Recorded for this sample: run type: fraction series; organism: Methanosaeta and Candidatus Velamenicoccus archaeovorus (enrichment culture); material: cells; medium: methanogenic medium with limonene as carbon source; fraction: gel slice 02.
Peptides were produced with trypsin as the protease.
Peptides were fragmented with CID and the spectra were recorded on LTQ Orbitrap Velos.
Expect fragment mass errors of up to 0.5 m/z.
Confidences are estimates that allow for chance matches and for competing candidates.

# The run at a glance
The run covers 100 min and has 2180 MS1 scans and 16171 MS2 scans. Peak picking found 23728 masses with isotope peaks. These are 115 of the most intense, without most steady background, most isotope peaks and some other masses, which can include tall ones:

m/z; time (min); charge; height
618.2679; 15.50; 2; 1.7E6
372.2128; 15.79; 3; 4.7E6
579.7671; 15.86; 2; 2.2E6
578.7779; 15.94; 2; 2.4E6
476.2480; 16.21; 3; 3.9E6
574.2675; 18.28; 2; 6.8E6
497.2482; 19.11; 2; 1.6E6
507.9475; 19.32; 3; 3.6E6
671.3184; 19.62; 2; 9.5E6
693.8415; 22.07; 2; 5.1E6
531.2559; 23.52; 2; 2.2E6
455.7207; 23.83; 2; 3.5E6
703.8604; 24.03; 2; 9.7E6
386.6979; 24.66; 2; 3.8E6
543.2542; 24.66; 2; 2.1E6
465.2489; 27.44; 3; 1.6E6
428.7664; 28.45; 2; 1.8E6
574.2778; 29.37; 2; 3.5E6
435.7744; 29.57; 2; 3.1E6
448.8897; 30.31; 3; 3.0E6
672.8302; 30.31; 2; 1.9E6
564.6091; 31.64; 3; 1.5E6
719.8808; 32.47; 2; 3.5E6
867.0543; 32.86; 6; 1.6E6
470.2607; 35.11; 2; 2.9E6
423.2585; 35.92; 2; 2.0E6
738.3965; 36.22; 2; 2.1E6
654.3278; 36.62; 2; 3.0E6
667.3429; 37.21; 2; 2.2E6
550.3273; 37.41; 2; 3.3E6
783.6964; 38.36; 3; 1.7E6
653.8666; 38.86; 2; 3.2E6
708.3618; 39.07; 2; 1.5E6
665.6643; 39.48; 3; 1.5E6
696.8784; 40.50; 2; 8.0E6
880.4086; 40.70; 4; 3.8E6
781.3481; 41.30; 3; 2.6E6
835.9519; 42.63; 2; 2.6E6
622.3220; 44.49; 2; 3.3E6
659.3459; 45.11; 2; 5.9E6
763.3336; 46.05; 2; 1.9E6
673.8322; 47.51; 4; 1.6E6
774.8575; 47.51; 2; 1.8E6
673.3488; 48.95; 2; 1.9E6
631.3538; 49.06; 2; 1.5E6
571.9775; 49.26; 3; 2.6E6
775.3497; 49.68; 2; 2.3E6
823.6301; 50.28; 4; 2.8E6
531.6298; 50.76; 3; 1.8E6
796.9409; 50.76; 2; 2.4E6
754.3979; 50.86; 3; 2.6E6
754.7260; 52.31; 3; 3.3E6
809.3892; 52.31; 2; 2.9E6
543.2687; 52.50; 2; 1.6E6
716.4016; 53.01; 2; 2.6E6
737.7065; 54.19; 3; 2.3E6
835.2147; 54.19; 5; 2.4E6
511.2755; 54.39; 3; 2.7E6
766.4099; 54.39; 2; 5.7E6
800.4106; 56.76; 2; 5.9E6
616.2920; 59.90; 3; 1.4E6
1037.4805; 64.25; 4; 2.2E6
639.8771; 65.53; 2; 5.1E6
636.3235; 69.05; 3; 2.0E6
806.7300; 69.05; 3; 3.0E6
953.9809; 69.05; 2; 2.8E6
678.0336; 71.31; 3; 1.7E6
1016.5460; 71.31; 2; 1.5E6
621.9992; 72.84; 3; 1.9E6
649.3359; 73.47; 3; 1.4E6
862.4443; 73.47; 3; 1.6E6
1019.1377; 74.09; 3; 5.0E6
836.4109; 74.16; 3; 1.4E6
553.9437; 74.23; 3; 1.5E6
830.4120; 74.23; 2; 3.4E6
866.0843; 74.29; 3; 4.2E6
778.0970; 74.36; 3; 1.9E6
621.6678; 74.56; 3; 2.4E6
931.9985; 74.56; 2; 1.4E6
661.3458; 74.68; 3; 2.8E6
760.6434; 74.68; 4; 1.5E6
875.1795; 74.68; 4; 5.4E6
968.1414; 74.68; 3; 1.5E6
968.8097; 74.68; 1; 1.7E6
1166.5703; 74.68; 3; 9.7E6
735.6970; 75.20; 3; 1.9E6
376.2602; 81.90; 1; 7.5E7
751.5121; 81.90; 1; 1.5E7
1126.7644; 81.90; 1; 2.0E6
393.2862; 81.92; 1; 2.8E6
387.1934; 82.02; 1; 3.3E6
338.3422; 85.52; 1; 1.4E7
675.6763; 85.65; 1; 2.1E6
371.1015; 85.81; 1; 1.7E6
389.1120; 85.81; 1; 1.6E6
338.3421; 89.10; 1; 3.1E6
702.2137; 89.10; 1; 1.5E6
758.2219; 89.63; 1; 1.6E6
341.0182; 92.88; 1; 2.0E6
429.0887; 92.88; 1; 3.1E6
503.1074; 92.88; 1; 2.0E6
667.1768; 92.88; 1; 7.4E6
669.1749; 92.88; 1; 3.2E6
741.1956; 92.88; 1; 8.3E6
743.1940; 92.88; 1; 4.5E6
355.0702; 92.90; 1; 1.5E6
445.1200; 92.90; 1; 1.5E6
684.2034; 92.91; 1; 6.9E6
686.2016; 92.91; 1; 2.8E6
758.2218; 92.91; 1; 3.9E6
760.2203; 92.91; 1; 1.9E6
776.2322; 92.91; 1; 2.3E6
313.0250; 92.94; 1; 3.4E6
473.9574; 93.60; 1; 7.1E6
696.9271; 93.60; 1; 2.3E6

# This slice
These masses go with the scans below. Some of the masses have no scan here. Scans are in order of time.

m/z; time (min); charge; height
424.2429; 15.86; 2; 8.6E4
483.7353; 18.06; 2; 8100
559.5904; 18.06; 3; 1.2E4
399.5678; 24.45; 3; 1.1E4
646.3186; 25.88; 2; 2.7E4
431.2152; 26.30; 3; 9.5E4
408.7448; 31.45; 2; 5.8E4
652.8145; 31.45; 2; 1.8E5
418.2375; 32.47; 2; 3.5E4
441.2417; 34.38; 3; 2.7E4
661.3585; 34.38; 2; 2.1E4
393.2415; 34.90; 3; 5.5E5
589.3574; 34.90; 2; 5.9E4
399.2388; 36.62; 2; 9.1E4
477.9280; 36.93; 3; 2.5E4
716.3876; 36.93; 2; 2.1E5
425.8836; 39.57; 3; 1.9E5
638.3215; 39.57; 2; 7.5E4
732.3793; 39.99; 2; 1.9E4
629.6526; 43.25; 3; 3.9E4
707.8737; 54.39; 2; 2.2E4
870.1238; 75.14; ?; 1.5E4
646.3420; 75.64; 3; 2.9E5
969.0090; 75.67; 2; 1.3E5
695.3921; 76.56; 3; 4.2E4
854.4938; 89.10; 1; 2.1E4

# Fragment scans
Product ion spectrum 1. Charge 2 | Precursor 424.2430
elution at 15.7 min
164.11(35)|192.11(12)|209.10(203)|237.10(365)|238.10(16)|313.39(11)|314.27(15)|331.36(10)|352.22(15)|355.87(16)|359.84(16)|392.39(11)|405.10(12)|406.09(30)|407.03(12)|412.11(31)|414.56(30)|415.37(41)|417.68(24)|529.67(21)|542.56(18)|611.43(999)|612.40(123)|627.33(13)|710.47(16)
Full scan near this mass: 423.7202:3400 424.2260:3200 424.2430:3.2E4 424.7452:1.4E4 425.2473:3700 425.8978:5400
Matched peaks: none
Possible identities: unassigned

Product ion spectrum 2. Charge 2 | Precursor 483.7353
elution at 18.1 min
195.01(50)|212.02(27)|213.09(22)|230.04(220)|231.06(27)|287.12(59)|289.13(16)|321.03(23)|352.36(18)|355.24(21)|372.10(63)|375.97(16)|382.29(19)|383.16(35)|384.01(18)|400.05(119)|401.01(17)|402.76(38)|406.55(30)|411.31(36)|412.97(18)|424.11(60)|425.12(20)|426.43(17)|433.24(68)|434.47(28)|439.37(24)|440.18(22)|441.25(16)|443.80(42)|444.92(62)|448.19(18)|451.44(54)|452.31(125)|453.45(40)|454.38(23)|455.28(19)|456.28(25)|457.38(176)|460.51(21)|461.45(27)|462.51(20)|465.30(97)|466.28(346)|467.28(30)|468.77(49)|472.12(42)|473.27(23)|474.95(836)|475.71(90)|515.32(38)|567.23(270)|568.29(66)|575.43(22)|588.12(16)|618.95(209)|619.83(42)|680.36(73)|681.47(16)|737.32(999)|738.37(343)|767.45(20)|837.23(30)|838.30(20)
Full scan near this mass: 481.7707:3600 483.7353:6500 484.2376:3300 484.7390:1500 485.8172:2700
Matched peaks:
212.02,b(2)-H2O
230.04,b(2)
287.12,b(3)
289.13,y(2)
383.16,b(4)-NH3
400.05,b(4)
401.01,b(4) isotope
433.24,y(7)++
452.31,y(3)
453.45,y(3) isotope
474.95,precursor-H2O++
515.32,b(5)
567.23,y(4)
568.29,y(4) isotope
680.36,y(5)
681.47,y(5) isotope
737.32,y(6)
738.37,y(6) isotope
Possible identities: {"TQGIDYNR": "99%"}

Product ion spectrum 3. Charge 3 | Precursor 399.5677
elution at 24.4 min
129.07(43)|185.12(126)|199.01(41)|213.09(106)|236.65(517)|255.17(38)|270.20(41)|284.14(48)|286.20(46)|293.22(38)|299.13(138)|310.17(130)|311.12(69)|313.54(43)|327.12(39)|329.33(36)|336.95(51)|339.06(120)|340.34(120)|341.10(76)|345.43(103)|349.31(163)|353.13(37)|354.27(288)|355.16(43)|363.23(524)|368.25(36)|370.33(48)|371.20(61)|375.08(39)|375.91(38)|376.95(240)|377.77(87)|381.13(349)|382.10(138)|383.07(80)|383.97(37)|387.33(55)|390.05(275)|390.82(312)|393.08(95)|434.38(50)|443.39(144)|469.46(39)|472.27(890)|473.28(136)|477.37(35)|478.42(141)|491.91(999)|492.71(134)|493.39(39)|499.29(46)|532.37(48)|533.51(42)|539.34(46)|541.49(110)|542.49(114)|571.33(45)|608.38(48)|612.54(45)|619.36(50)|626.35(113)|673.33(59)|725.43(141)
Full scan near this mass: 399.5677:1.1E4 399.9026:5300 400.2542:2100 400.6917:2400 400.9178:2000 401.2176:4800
Matched peaks:
236.65,y(4)++
270.20,b(5)++
286.20,y(5)++
339.06,b(3)
354.27,b(7)-H2O++
363.23,b(7)++
375.08,y(3)
472.27,y(4)
473.28,y(4) isotope
478.42,y(9)++
539.34,b(5)
542.49,y(10)++
571.33,y(5)
626.35,b(6)
725.43,b(7)
Possible identities: {"IKPEASVPLDK": "99%"}

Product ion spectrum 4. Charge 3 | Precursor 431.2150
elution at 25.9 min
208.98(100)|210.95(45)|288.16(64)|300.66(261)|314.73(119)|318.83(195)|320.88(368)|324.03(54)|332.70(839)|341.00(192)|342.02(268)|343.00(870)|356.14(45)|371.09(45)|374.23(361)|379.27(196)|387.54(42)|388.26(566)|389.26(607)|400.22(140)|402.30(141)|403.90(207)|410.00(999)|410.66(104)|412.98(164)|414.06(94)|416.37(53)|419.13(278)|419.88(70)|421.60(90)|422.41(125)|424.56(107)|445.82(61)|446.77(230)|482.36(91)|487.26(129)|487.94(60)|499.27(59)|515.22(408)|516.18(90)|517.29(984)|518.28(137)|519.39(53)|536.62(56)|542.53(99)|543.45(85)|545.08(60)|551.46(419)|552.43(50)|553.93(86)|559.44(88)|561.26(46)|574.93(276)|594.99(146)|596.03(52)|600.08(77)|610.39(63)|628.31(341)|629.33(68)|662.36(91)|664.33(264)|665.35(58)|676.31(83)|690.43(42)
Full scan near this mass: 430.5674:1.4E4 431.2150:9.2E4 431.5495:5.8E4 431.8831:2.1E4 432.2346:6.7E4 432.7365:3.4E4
Matched peaks:
288.16,y(2)
314.73,b(6)++
332.70,y(5)++
388.26,b(7)++
389.26,y(6)++
400.22,b(4)
402.30,y(3)
445.82,b(8)++
446.77,y(7)++
499.27,y(4)-H2O
515.22,b(5)
516.18,b(5) isotope
517.29,y(4)
518.28,y(4) isotope
553.93,y(9)++
559.44,b(10)++
628.31,b(6)
629.33,b(6) isotope
664.33,y(5)
665.35,y(5) isotope
Possible identities: {"GKDVDIM(ox)DNLR": "99%"}

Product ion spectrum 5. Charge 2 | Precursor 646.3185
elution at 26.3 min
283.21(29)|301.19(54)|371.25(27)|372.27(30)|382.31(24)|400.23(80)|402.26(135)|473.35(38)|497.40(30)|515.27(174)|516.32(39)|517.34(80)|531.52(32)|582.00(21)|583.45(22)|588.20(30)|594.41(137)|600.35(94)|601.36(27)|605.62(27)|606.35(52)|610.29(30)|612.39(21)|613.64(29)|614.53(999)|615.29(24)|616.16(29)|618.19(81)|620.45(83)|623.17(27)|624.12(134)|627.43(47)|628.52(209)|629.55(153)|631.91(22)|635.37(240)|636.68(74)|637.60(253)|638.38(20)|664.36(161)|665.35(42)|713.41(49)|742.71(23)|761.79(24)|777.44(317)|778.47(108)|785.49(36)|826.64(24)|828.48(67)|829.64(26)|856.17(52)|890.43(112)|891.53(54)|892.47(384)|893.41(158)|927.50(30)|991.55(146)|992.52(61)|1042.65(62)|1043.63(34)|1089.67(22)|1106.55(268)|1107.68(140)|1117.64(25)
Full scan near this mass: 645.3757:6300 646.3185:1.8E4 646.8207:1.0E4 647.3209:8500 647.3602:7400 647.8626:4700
The same neutral mass as scan 4, at another charge and at about the same time. The peaks in common include that scan's b(4), b(5), b(6), y(3), y(4) and y(5).
Matched peaks:
283.21,b(3)-H2O
301.19,b(3)
372.27,a(4)
382.31,b(4)-H2O
400.23,b(4)
402.26,y(3)
515.27,b(5)
516.32,b(5) isotope
517.34,y(4)
600.35,a(6)
610.29,b(6)-H2O
618.19,y(10)++
628.52,b(6)
637.60,precursor-H2O++
664.36,y(5)
665.35,y(5) isotope
777.44,y(6)
778.47,y(6) isotope
890.43,b(8)
891.53,b(8) isotope
892.47,y(7)
893.41,y(7) isotope
991.55,y(8)
992.52,y(8) isotope
1106.55,y(9)
1107.68,y(9) isotope
1117.64,b(10)
Possible identities: {"GKDVDIM(ox)DNLR": "99%"}

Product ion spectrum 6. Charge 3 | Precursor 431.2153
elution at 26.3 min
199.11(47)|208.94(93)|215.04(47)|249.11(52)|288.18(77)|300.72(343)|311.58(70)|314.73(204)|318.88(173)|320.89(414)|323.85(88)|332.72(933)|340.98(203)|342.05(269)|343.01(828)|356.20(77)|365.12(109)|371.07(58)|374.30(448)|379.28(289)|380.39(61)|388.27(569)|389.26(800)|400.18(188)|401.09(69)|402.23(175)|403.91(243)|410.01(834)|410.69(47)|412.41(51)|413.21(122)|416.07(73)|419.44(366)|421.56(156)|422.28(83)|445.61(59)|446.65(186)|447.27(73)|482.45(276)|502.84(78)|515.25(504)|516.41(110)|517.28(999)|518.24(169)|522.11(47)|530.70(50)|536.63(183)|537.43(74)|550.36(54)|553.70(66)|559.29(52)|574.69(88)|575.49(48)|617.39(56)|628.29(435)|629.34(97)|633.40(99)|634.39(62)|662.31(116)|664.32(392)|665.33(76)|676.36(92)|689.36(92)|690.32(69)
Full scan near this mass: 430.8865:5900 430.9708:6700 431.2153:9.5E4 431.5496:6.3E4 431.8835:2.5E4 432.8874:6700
Same precursor as scan 4 and at about the same time. Shared peaks include scan 4's y(2), y(3), y(4), y(5), y(5)++, y(6)++, y(7)++ and y(9)++.
Matched peaks:
288.18,y(2)
314.73,b(6)++
332.72,y(5)++
379.28,b(7)-H2O++
388.27,b(7)++
389.26,y(6)++
400.18,b(4)
401.09,b(4) isotope
402.23,y(3)
446.65,y(7)++
502.84,b(9)++
515.25,b(5)
516.41,b(5) isotope
517.28,y(4)
518.24,y(4) isotope
553.70,y(9)++
559.29,b(10)++
628.29,b(6)
629.34,b(6) isotope
664.32,y(5)
665.33,y(5) isotope
Possible identities: {"GKDVDIM(ox)DNLR": "99%"}

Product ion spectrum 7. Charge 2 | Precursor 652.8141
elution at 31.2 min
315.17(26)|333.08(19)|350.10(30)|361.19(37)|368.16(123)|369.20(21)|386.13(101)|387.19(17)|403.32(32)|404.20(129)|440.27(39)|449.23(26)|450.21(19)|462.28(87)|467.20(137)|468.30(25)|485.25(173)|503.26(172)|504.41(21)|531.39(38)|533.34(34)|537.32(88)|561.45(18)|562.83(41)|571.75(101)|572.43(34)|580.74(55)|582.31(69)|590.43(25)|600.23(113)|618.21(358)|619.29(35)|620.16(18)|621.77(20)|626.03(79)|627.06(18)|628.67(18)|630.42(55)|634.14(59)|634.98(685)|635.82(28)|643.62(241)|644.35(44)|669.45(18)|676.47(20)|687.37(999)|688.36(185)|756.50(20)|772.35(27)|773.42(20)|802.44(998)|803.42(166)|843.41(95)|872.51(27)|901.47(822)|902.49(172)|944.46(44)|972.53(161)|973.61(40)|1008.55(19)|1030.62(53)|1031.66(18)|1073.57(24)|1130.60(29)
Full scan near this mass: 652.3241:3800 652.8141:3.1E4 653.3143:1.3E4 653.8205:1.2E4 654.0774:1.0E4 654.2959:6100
Matched peaks:
315.17,b(4)-H2O
361.19,y(2)
386.13,b(5)-H2O
387.19,b(5)-H2O isotope
404.20,b(5)
462.28,y(3)
485.25,b(6)-H2O
503.26,b(6)
504.41,b(6) isotope
533.34,y(4)
537.32,y(10)++
571.75,y(11)-H2O++
600.23,b(7)-H2O
618.21,b(7)
619.29,b(7) isotope
643.62,precursor-H2O++
687.37,y(6)
688.36,y(6) isotope
772.35,b(9)
802.44,y(7)
803.42,y(7) isotope
843.41,b(10)
901.47,y(8)
902.49,y(8) isotope
944.46,b(11)
972.53,y(9)
973.61,y(9) isotope
1073.57,y(10)
1130.60,b(12)
Possible identities: {"GSSTAVDPGATWR": "99%"}

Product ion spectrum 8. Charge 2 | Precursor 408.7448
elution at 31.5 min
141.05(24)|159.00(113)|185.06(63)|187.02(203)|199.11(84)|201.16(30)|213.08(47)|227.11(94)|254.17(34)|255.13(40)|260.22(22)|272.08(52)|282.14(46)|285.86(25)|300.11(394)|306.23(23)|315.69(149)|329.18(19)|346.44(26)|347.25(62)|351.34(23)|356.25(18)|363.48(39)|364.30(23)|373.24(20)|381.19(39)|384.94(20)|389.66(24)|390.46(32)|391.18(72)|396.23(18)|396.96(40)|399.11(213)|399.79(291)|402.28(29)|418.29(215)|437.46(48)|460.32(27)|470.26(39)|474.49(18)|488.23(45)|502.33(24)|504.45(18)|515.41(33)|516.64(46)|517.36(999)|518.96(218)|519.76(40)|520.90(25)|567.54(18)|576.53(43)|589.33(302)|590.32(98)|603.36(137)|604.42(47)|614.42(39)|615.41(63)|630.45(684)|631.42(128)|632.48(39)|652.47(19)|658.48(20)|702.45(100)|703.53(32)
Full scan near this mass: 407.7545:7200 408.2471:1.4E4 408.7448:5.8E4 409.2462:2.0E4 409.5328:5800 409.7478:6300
Matched peaks:
159.00,a(2)
187.02,b(2)
260.22,y(2)
272.08,a(3)
282.14,b(3)-H2O
300.11,b(3)
315.69,y(6)++
347.25,y(3)
381.19,b(4)-H2O
399.11,b(4)
399.79,precursor-H2O++
418.29,y(4)
470.26,b(5)
517.36,y(5)
630.45,y(6)
631.42,y(6) isotope
Possible identities: {"DAIVASLK": "99%"}

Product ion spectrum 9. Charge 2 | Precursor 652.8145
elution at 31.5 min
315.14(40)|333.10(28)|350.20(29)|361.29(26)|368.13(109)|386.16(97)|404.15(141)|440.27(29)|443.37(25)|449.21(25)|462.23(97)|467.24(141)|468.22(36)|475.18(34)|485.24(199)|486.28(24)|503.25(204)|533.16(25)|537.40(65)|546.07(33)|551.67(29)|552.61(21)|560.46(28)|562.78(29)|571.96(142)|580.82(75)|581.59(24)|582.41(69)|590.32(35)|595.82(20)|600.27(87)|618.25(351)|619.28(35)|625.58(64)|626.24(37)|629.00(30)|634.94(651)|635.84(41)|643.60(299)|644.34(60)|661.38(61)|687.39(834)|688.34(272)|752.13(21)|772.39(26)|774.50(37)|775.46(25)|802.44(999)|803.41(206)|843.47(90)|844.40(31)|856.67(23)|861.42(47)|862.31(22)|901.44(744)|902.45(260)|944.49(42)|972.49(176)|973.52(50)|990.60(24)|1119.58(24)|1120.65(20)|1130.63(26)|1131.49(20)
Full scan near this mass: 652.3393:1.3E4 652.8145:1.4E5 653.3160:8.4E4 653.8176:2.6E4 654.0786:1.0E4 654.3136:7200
The same precursor as scan 7 and at about the same time. The peaks in common include scan 7's b(12), y(2), y(3), y(4), y(6), y(7), y(8) and y(9).
Matched peaks:
315.14,b(4)-H2O
333.10,b(4)
361.29,y(2)
386.16,b(5)-H2O
404.15,b(5)
462.23,y(3)
485.24,b(6)-H2O
486.28,b(6)-H2O isotope
503.25,b(6)
533.16,y(4)
571.96,y(11)-H2O++
580.82,y(11)++
590.32,y(5)
600.27,b(7)-H2O
618.25,b(7)
619.28,b(7) isotope
643.60,precursor-H2O++
687.39,y(6)
688.34,y(6) isotope
772.39,b(9)
802.44,y(7)
803.41,y(7) isotope
843.47,b(10)
844.40,b(10) isotope
901.44,y(8)
902.45,y(8) isotope
944.49,b(11)
972.49,y(9)
973.52,y(9) isotope
1130.63,b(12)
1131.49,b(12) isotope
Possible identities: {"GSSTAVDPGATWR": "99%"}

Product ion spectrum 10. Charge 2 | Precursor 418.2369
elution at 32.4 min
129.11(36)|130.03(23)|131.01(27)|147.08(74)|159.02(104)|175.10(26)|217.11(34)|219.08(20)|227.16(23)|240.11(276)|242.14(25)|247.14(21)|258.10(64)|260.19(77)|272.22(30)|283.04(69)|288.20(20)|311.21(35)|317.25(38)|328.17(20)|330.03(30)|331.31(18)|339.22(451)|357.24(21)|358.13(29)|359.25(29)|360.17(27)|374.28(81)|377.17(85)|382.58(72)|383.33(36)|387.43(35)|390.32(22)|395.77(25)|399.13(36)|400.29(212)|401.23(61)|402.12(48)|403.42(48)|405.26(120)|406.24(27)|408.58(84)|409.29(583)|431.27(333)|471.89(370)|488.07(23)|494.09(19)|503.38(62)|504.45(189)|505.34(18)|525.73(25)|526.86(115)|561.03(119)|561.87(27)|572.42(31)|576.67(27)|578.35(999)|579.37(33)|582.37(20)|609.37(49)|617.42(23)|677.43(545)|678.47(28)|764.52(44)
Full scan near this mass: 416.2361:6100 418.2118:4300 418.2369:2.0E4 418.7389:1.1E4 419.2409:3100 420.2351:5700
Matched peaks:
129.11,y(1)-H2O
131.01,a(2)
147.08,y(1)
159.02,b(2)
240.11,b(3)-H2O
242.14,y(2)-H2O
258.10,b(3)
260.19,y(2)
339.22,y(6)++
357.24,y(3)-NH3
374.28,y(3)
377.17,a(4)
405.26,b(4)
406.24,b(4) isotope
409.29,precursor-H2O++
431.27,y(4)
578.35,y(5)
579.37,y(5) isotope
677.43,y(6)
678.47,y(6) isotope
764.52,y(7)
Possible identities: {"ASVFGNLK": "99%"}

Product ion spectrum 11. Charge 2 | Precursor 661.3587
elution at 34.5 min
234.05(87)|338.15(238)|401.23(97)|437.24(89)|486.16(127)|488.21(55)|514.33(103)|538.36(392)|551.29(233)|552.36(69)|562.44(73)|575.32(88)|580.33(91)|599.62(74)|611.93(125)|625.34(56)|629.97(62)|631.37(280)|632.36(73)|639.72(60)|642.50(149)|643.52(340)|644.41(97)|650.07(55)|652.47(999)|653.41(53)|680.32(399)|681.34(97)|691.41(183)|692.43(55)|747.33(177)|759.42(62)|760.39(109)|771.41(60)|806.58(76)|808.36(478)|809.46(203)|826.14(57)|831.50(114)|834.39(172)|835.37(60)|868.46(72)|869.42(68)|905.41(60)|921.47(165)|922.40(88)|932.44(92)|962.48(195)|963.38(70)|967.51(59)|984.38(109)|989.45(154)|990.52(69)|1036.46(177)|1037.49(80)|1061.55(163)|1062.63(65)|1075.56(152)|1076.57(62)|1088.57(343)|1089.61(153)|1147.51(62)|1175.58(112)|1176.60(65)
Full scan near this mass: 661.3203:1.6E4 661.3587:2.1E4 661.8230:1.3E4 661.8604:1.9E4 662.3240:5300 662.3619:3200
Matched peaks:
234.05,y(2)
562.44,y(6)
631.37,b(5)
632.36,b(5) isotope
652.47,precursor-H2O++
691.41,y(7)
692.43,y(7) isotope
760.39,b(6)
831.50,b(7)
932.44,b(8)
989.45,b(9)
990.52,b(9) isotope
1088.57,b(10)
1089.61,b(10) isotope
1147.51,y(11)-H2O
1175.58,b(11)
1176.60,b(11) isotope
Possible identities: {"RLVFDEATGVSK": "99%"}

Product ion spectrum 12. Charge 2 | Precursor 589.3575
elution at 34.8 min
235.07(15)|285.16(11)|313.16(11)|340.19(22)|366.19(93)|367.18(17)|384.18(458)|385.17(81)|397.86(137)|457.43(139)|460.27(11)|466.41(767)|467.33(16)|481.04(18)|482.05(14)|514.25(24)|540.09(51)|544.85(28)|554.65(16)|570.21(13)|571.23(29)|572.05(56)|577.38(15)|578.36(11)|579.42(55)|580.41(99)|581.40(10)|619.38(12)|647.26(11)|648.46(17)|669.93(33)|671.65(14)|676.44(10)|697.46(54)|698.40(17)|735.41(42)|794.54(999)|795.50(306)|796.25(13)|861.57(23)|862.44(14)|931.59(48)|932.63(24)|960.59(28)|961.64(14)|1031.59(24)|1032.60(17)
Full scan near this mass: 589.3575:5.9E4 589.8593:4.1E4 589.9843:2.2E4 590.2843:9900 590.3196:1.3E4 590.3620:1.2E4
Matched peaks:
366.19,b(3)-H2O
367.18,b(3)-H2O isotope
384.18,b(3)
385.17,b(3) isotope
397.86,y(8)++
457.43,y(9)-H2O++
466.41,y(9)++
540.09,y(10)++
580.41,precursor-H2O++
697.46,y(7)
698.40,y(7) isotope
794.54,y(8)
795.50,y(8) isotope
861.57,b(8)
862.44,b(8) isotope
931.59,y(9)
960.59,b(9)
961.64,b(9) isotope
1031.59,b(10)
1032.60,b(10) isotope
Possible identities: {"VFHPPVAIVAK": "99%"}

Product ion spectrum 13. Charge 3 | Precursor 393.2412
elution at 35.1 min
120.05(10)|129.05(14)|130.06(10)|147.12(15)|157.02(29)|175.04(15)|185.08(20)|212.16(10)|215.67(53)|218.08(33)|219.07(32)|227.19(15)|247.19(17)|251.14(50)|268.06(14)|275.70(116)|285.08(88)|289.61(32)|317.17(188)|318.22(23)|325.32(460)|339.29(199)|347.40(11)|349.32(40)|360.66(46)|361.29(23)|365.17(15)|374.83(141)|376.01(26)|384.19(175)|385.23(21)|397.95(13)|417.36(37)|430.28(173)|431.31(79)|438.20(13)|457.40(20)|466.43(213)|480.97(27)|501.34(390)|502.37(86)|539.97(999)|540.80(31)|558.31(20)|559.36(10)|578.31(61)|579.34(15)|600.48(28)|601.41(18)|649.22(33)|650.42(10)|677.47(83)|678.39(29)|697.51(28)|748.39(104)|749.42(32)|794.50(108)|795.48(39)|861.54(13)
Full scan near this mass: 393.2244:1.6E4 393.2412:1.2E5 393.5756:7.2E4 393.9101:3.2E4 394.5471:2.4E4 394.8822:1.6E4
The same neutral mass as scan 12, in a different charge state and at about the same time. Recurring here: scan 12's b(3), y(7), y(8), y(9)++ and y(10)++.
Matched peaks:
215.67,y(4)++
218.08,y(2)
251.14,y(5)++
289.61,b(5)++
317.17,y(3)
339.29,b(6)++
349.32,y(7)++
374.83,b(7)++
384.19,b(3)
385.23,b(3) isotope
430.28,y(4)
466.43,y(9)++
480.97,b(9)++
501.34,y(5)
502.37,y(5) isotope
539.97,y(10)++
578.31,b(5)
579.34,b(5) isotope
600.48,y(6)
677.47,b(6)
678.39,b(6) isotope
697.51,y(7)
748.39,b(7)
749.42,b(7) isotope
794.50,y(8)
795.48,y(8) isotope
Possible identities: {"VFHPPVAIVAK": "99%"}

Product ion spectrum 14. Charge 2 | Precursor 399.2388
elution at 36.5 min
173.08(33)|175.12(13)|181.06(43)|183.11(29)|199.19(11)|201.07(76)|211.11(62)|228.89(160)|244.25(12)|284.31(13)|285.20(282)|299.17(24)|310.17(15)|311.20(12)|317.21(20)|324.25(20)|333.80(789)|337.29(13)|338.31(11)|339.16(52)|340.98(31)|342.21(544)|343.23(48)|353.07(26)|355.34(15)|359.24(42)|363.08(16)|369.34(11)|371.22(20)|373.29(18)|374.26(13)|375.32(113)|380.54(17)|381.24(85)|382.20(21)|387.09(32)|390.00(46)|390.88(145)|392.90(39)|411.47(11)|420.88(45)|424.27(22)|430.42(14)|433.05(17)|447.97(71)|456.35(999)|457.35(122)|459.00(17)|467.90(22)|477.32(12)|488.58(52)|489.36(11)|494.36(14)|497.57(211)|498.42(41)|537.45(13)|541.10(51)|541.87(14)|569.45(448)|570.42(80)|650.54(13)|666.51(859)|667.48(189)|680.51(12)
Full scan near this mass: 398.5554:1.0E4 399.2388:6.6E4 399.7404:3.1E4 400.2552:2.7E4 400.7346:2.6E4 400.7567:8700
Matched peaks:
201.07,a(2)
211.11,b(2)-H2O
228.89,y(4)++
285.20,y(5)++
324.25,b(3)-H2O
333.80,y(6)++
342.21,b(3)
359.24,y(3)
456.35,y(4)
457.35,y(4) isotope
569.45,y(5)
570.42,y(5) isotope
666.51,y(6)
667.48,y(6) isotope
Possible identities: {"MPLPLAR": "99%"}

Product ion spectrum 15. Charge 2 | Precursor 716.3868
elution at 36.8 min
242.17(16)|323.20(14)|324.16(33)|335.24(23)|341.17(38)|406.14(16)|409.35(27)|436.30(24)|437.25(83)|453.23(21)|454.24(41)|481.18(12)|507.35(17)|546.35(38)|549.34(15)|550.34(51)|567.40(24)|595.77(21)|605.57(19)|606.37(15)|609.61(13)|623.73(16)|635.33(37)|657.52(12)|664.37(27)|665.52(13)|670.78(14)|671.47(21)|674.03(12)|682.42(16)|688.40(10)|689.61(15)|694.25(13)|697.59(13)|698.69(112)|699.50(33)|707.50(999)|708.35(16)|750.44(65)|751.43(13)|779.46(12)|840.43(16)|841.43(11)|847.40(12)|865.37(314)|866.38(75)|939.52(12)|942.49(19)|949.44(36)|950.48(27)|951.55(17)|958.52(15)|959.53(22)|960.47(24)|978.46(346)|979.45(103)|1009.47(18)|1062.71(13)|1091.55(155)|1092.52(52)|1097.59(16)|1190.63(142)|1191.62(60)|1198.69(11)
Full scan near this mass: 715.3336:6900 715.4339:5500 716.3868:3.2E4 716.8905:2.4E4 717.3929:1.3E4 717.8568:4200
Matched peaks:
324.16,b(3)-NH3
335.24,y(3)
341.17,b(3)
436.30,b(4)-H2O
437.25,b(4)-NH3
454.24,b(4)
546.35,y(10)++
550.34,b(5)-NH3
567.40,b(5)
595.77,y(11)++
635.33,y(6)
664.37,b(6)-H2O
665.52,b(6)-H2O isotope
707.50,precursor-H2O++
750.44,y(7)
751.43,y(7) isotope
865.37,y(8)
866.38,y(8) isotope
960.47,y(9)-H2O
978.46,y(9)
979.45,y(9) isotope
1091.55,y(10)
1092.52,y(10) isotope
1190.63,y(11)
1191.62,y(11) isotope
Possible identities: {"QIVIIDDQTATSK": "99%"}

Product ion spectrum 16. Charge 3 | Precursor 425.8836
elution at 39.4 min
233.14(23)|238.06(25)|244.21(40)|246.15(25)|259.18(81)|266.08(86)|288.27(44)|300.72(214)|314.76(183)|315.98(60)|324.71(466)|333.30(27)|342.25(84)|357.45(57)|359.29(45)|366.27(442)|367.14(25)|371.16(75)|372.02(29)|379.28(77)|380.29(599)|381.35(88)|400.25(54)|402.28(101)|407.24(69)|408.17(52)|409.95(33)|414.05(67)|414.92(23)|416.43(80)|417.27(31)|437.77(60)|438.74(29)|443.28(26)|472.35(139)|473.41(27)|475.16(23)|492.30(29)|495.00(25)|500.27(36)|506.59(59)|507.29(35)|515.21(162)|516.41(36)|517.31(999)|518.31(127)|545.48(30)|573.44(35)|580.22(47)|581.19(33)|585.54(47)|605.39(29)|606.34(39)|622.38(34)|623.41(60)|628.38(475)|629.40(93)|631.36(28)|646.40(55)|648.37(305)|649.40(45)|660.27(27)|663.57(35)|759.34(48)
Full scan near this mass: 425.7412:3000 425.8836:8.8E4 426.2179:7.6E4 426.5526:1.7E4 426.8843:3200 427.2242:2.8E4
Compared with scan 5, the neutral mass is about 15.99 Da lighter. Recurring here: that scan's b(4), b(5), b(6), y(3) and y(4). Moved by the same mass: that scan's y(5) to 648.37.
Matched peaks:
259.18,y(4)++
288.27,y(2)
314.76,b(6)++
324.71,y(5)++
380.29,b(7)++
400.25,b(4)
402.28,y(3)
515.21,b(5)
516.41,b(5) isotope
517.31,y(4)
518.31,y(4) isotope
628.38,b(6)
629.40,b(6) isotope
648.37,y(5)
649.40,y(5) isotope
759.34,b(7)
Possible identities: {"GKDVDIMDNLR": "99%"}

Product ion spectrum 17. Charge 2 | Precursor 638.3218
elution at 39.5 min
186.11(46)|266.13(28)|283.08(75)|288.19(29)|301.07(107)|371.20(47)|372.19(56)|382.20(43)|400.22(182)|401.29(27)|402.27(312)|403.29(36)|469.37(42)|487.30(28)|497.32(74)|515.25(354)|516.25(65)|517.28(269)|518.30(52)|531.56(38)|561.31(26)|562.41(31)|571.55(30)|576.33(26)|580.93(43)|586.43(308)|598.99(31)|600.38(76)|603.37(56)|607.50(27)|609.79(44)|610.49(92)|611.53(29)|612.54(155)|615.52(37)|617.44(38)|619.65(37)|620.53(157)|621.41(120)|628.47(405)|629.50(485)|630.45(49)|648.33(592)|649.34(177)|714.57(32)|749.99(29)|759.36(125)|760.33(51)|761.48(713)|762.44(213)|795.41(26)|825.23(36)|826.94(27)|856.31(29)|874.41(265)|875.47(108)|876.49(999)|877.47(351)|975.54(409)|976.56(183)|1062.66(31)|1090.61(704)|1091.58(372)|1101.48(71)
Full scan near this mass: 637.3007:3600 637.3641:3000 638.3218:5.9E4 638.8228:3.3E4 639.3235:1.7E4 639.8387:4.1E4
Same neutral mass as scan 16, at another charge and at about the same time. The peaks in common include scan 16's b(4), b(5), b(6), b(7), y(2), y(3), y(4) and y(5).
Matched peaks:
186.11,b(2)
283.08,b(3)-H2O
288.19,y(2)
301.07,b(3)
382.20,b(4)-H2O
400.22,b(4)
401.29,b(4) isotope
402.27,y(3)
403.29,y(3) isotope
487.30,a(5)
497.32,b(5)-H2O
515.25,b(5)
516.25,b(5) isotope
517.28,y(4)
518.30,y(4) isotope
600.38,a(6)
609.79,y(10)++
628.47,b(6)
629.50,precursor-H2O++
648.33,y(5)
649.34,y(5) isotope
759.36,b(7)
760.33,b(7) isotope
761.48,y(6)
762.44,y(6) isotope
856.31,b(8)-H2O
874.41,b(8)
875.47,b(8) isotope
876.49,y(7)
877.47,y(7) isotope
975.54,y(8)
976.56,y(8) isotope
1090.61,y(9)
1091.58,y(9) isotope
1101.48,b(10)
Possible identities: {"GKDVDIMDNLR": "99%"}

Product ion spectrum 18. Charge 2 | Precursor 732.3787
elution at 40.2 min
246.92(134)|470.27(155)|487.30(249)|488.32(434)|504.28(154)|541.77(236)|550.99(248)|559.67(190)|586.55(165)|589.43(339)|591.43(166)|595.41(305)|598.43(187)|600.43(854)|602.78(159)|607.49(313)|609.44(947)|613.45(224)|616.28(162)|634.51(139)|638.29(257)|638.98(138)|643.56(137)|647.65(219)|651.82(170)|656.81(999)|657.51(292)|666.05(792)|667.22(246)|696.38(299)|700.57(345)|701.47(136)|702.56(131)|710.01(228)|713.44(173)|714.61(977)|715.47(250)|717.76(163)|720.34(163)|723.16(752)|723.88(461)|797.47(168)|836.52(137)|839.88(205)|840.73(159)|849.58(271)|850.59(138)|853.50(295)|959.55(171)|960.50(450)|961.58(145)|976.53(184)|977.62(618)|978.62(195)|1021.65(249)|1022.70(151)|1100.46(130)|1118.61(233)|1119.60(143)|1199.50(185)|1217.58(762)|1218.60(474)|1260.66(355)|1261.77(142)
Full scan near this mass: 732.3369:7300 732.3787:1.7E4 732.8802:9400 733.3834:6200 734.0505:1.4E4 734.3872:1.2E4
Matched peaks:
470.27,b(5)-NH3
487.30,b(5)
488.32,y(5)
589.43,y(6)
598.43,b(6)-NH3
723.16,precursor-H2O++
849.58,y(8)
850.59,y(8) isotope
959.55,b(9)-NH3 or y(9)-H2O
976.53,b(9)
977.62,y(9)
978.62,y(9) isotope
1260.66,b(12)
1261.77,b(12) isotope
Possible identities: {"STANLQM(ox)LTGNLGK": "99%"}

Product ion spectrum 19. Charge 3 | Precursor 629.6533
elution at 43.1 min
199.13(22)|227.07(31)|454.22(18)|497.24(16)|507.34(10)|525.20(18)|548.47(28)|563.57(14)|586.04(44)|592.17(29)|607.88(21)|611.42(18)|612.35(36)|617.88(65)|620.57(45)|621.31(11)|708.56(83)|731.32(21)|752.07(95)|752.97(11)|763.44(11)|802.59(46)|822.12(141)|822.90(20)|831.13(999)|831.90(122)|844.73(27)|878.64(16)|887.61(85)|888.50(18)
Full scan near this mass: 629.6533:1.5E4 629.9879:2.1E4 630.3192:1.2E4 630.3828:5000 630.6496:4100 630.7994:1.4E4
Matched peaks:
199.13,a(2)
227.07,b(2)
708.56,y(12)++
752.07,y(13)++
802.59,y(14)++
822.12,y(15)-H2O++
831.13,y(15)++
887.61,y(16)++
Possible identities: {"ILGTSPDSIDLAEDRER": "65%", "ILGTSPDSIDIAEDRER": "25%"}
Leucine and isoleucine cannot be told apart here.

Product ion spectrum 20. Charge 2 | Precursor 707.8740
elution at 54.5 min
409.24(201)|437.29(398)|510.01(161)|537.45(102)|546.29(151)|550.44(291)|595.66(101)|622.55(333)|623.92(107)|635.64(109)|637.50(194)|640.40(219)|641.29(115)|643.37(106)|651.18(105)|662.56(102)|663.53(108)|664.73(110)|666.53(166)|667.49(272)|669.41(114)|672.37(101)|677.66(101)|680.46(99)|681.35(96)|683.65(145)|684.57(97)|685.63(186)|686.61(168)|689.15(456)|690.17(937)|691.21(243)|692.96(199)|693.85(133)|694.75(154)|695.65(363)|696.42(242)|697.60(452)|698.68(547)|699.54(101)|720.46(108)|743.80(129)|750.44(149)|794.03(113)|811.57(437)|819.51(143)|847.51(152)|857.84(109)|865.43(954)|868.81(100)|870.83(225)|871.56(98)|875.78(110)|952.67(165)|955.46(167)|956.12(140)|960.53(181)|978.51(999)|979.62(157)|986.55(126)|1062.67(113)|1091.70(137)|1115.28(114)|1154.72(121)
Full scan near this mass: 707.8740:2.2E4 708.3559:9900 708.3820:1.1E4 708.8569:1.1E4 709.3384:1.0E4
Relative to scan 15, this peptide measures about 17.03 Da lighter. Shared peaks include scan 15's y(7), y(8), y(9) and y(10). Moved by the same mass: that scan's b(4) to 437.29, b(5) to 550.44.
Matched peaks:
409.24,a(4)
437.29,b(4)
550.44,b(5)
698.68,precursor-H2O++
750.44,y(7)
865.43,y(8)
960.53,y(9)-H2O
978.51,y(9)
979.62,y(9) isotope
1062.67,b(10)-H2O
1091.70,y(10)
Possible identities: {"(pyro)-QIVIIDDQTATSK": "98%"}

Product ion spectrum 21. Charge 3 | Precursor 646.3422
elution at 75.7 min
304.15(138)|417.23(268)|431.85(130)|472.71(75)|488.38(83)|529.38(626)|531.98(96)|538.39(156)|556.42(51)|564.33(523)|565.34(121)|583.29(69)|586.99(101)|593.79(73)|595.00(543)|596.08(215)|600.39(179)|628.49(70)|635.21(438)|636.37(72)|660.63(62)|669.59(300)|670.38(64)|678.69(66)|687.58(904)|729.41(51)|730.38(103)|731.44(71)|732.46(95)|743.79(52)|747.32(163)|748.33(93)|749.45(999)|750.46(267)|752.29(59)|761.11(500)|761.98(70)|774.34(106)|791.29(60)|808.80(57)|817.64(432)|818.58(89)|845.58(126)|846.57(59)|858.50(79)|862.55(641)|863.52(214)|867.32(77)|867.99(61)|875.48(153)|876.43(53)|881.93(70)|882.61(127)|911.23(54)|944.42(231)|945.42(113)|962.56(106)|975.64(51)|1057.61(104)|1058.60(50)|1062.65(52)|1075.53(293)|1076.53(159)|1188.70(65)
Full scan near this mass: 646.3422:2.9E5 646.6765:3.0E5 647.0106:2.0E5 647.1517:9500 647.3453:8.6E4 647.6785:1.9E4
Matched peaks:
304.15,y(2)
417.23,y(3)
431.85,y(7)++
472.71,b(10)-H2O++
488.38,y(8)++
529.38,b(11)-H2O++
531.98,y(9)++
538.39,b(11)++
564.33,y(4)
565.34,y(4) isotope
583.29,b(6)-NH3
586.99,y(11)-H2O++
595.00,b(12)++
600.39,b(6)
635.21,y(5)
636.37,y(5) isotope
669.59,y(12)++
687.58,b(14)++
729.41,b(7)-H2O
730.38,b(7)-NH3
732.46,y(6)-NH3
747.32,b(7)
748.33,b(7) isotope
749.45,y(6)
750.46,y(6) isotope
761.11,b(15)++
817.64,b(16)++
862.55,y(7)
863.52,y(7) isotope
875.48,b(9)
876.43,b(9) isotope
881.93,b(17)++
944.42,b(10)-H2O
945.42,b(10)-H2O isotope
962.56,b(10)
975.64,y(8)
1062.65,y(9)
1075.53,b(11)
1076.53,b(11) isotope
1188.70,b(12)
Possible identities: {"VSDANLFGASLINAFLER": "99%"}

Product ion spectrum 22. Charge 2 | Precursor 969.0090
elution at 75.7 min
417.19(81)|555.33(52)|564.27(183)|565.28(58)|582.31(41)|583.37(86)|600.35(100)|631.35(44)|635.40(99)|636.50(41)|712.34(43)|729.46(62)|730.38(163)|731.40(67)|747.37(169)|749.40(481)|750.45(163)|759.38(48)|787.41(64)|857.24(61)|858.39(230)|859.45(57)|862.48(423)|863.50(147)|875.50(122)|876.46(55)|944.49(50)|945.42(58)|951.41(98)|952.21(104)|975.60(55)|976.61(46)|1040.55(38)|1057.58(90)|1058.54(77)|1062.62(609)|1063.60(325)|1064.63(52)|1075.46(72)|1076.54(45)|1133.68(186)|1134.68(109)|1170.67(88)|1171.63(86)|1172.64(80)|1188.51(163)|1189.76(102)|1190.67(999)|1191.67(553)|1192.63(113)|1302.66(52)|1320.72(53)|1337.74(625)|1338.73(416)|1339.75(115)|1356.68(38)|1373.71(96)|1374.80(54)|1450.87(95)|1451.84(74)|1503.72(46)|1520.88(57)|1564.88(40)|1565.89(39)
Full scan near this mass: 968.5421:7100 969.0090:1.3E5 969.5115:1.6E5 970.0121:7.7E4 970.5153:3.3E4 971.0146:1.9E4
The same neutral mass as scan 21, in a different charge state and at about the same time. The peaks in common include scan 21's b(12), y(3), y(4), y(5), y(6), y(7), y(8) and y(9).
Matched peaks:
417.19,y(3)
564.27,y(4)
565.28,y(4) isotope
582.31,b(6)-H2O
583.37,b(6)-NH3
600.35,b(6)
635.40,y(5)
636.50,y(5) isotope
729.46,b(7)-H2O
730.38,b(7)-NH3
747.37,b(7)
749.40,y(6)
750.45,y(6) isotope
787.41,b(8)-NH3
858.39,b(9)-NH3
859.45,b(9)-NH3 isotope
862.48,y(7)
863.50,y(7) isotope
875.50,b(9)
876.46,b(9) isotope
944.49,b(10)-H2O
945.42,b(10)-NH3
975.60,y(8)
1057.58,b(11)-H2O
1062.62,y(9)
1063.60,y(9) isotope
1075.46,b(11)
1076.54,b(11) isotope
1133.68,y(10)
1134.68,y(10) isotope
1170.67,b(12)-H2O
1188.51,b(12)
1190.67,y(11)
1191.67,y(11) isotope
1302.66,b(13)
1320.72,y(12)-NH3
1337.74,y(12)
1338.73,y(12) isotope
1356.68,b(14)-NH3
1373.71,b(14)
1374.80,b(14) isotope
1450.87,y(13)
1451.84,y(13) isotope
1503.72,b(15)-NH3
1520.88,b(15)
1564.88,y(14)
1565.89,y(14) isotope
Possible identities: {"VSDANLFGASLINAFLER": "99%"}

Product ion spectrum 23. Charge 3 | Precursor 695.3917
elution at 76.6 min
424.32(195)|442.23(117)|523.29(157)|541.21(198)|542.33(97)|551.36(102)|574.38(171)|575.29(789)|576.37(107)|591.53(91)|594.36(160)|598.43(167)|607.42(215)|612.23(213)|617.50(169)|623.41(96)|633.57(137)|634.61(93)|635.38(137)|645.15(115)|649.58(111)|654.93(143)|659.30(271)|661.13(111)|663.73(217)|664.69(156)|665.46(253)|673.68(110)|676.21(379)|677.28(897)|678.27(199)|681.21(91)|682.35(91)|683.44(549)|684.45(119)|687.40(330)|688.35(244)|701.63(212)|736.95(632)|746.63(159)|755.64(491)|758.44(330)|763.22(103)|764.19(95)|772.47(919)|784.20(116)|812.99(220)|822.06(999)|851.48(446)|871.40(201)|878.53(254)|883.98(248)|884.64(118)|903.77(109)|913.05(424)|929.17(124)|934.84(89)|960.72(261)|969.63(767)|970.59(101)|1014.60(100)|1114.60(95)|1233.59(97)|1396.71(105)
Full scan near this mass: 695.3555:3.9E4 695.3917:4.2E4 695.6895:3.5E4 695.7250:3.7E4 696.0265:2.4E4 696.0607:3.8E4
Matched peaks:
442.23,y(4)-H2O
574.38,y(5)
598.43,b(12)-H2O++
607.42,b(12)++
687.40,y(6)
755.64,b(15)++
758.44,y(7)
812.99,b(16)++
871.40,y(8)
883.98,y(17)++
913.05,b(18)++
934.84,y(18)++
960.72,b(19)-H2O++
969.63,b(19)++
1114.60,b(11)
Possible identities: {"TDTPFTPAIGIVIALNEALK": "90%"}

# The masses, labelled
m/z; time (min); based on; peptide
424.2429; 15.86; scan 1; not assigned
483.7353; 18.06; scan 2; TQGIDYNR
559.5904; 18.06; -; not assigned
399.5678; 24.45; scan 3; IKPEASVPLDK
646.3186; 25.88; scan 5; GKDVDIM(ox)DNLR
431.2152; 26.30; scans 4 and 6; GKDVDIM(ox)DNLR
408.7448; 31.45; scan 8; DAIVASLK
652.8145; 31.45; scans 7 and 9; GSSTAVDPGATWR
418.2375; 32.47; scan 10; ASVFGNLK
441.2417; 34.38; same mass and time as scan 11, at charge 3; RLVFDEATGVSK
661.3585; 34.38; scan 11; RLVFDEATGVSK
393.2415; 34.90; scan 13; VFHPPVAIVAK
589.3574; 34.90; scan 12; VFHPPVAIVAK
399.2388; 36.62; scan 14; MPLPLAR
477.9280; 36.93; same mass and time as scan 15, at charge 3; QIVIIDDQTATSK
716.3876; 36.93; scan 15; QIVIIDDQTATSK
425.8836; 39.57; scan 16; GKDVDIMDNLR
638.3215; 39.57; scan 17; GKDVDIMDNLR
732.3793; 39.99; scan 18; STANLQM(ox)LTGNLGK
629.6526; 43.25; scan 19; ILGTSPDSIDLAEDRER (I or L uncertain)
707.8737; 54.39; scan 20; (pyro)-QIVIIDDQTATSK
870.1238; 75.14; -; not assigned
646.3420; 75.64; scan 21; VSDANLFGASLINAFLER
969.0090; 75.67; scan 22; VSDANLFGASLINAFLER
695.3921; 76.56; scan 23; TDTPFTPAIGIVIALNEALK
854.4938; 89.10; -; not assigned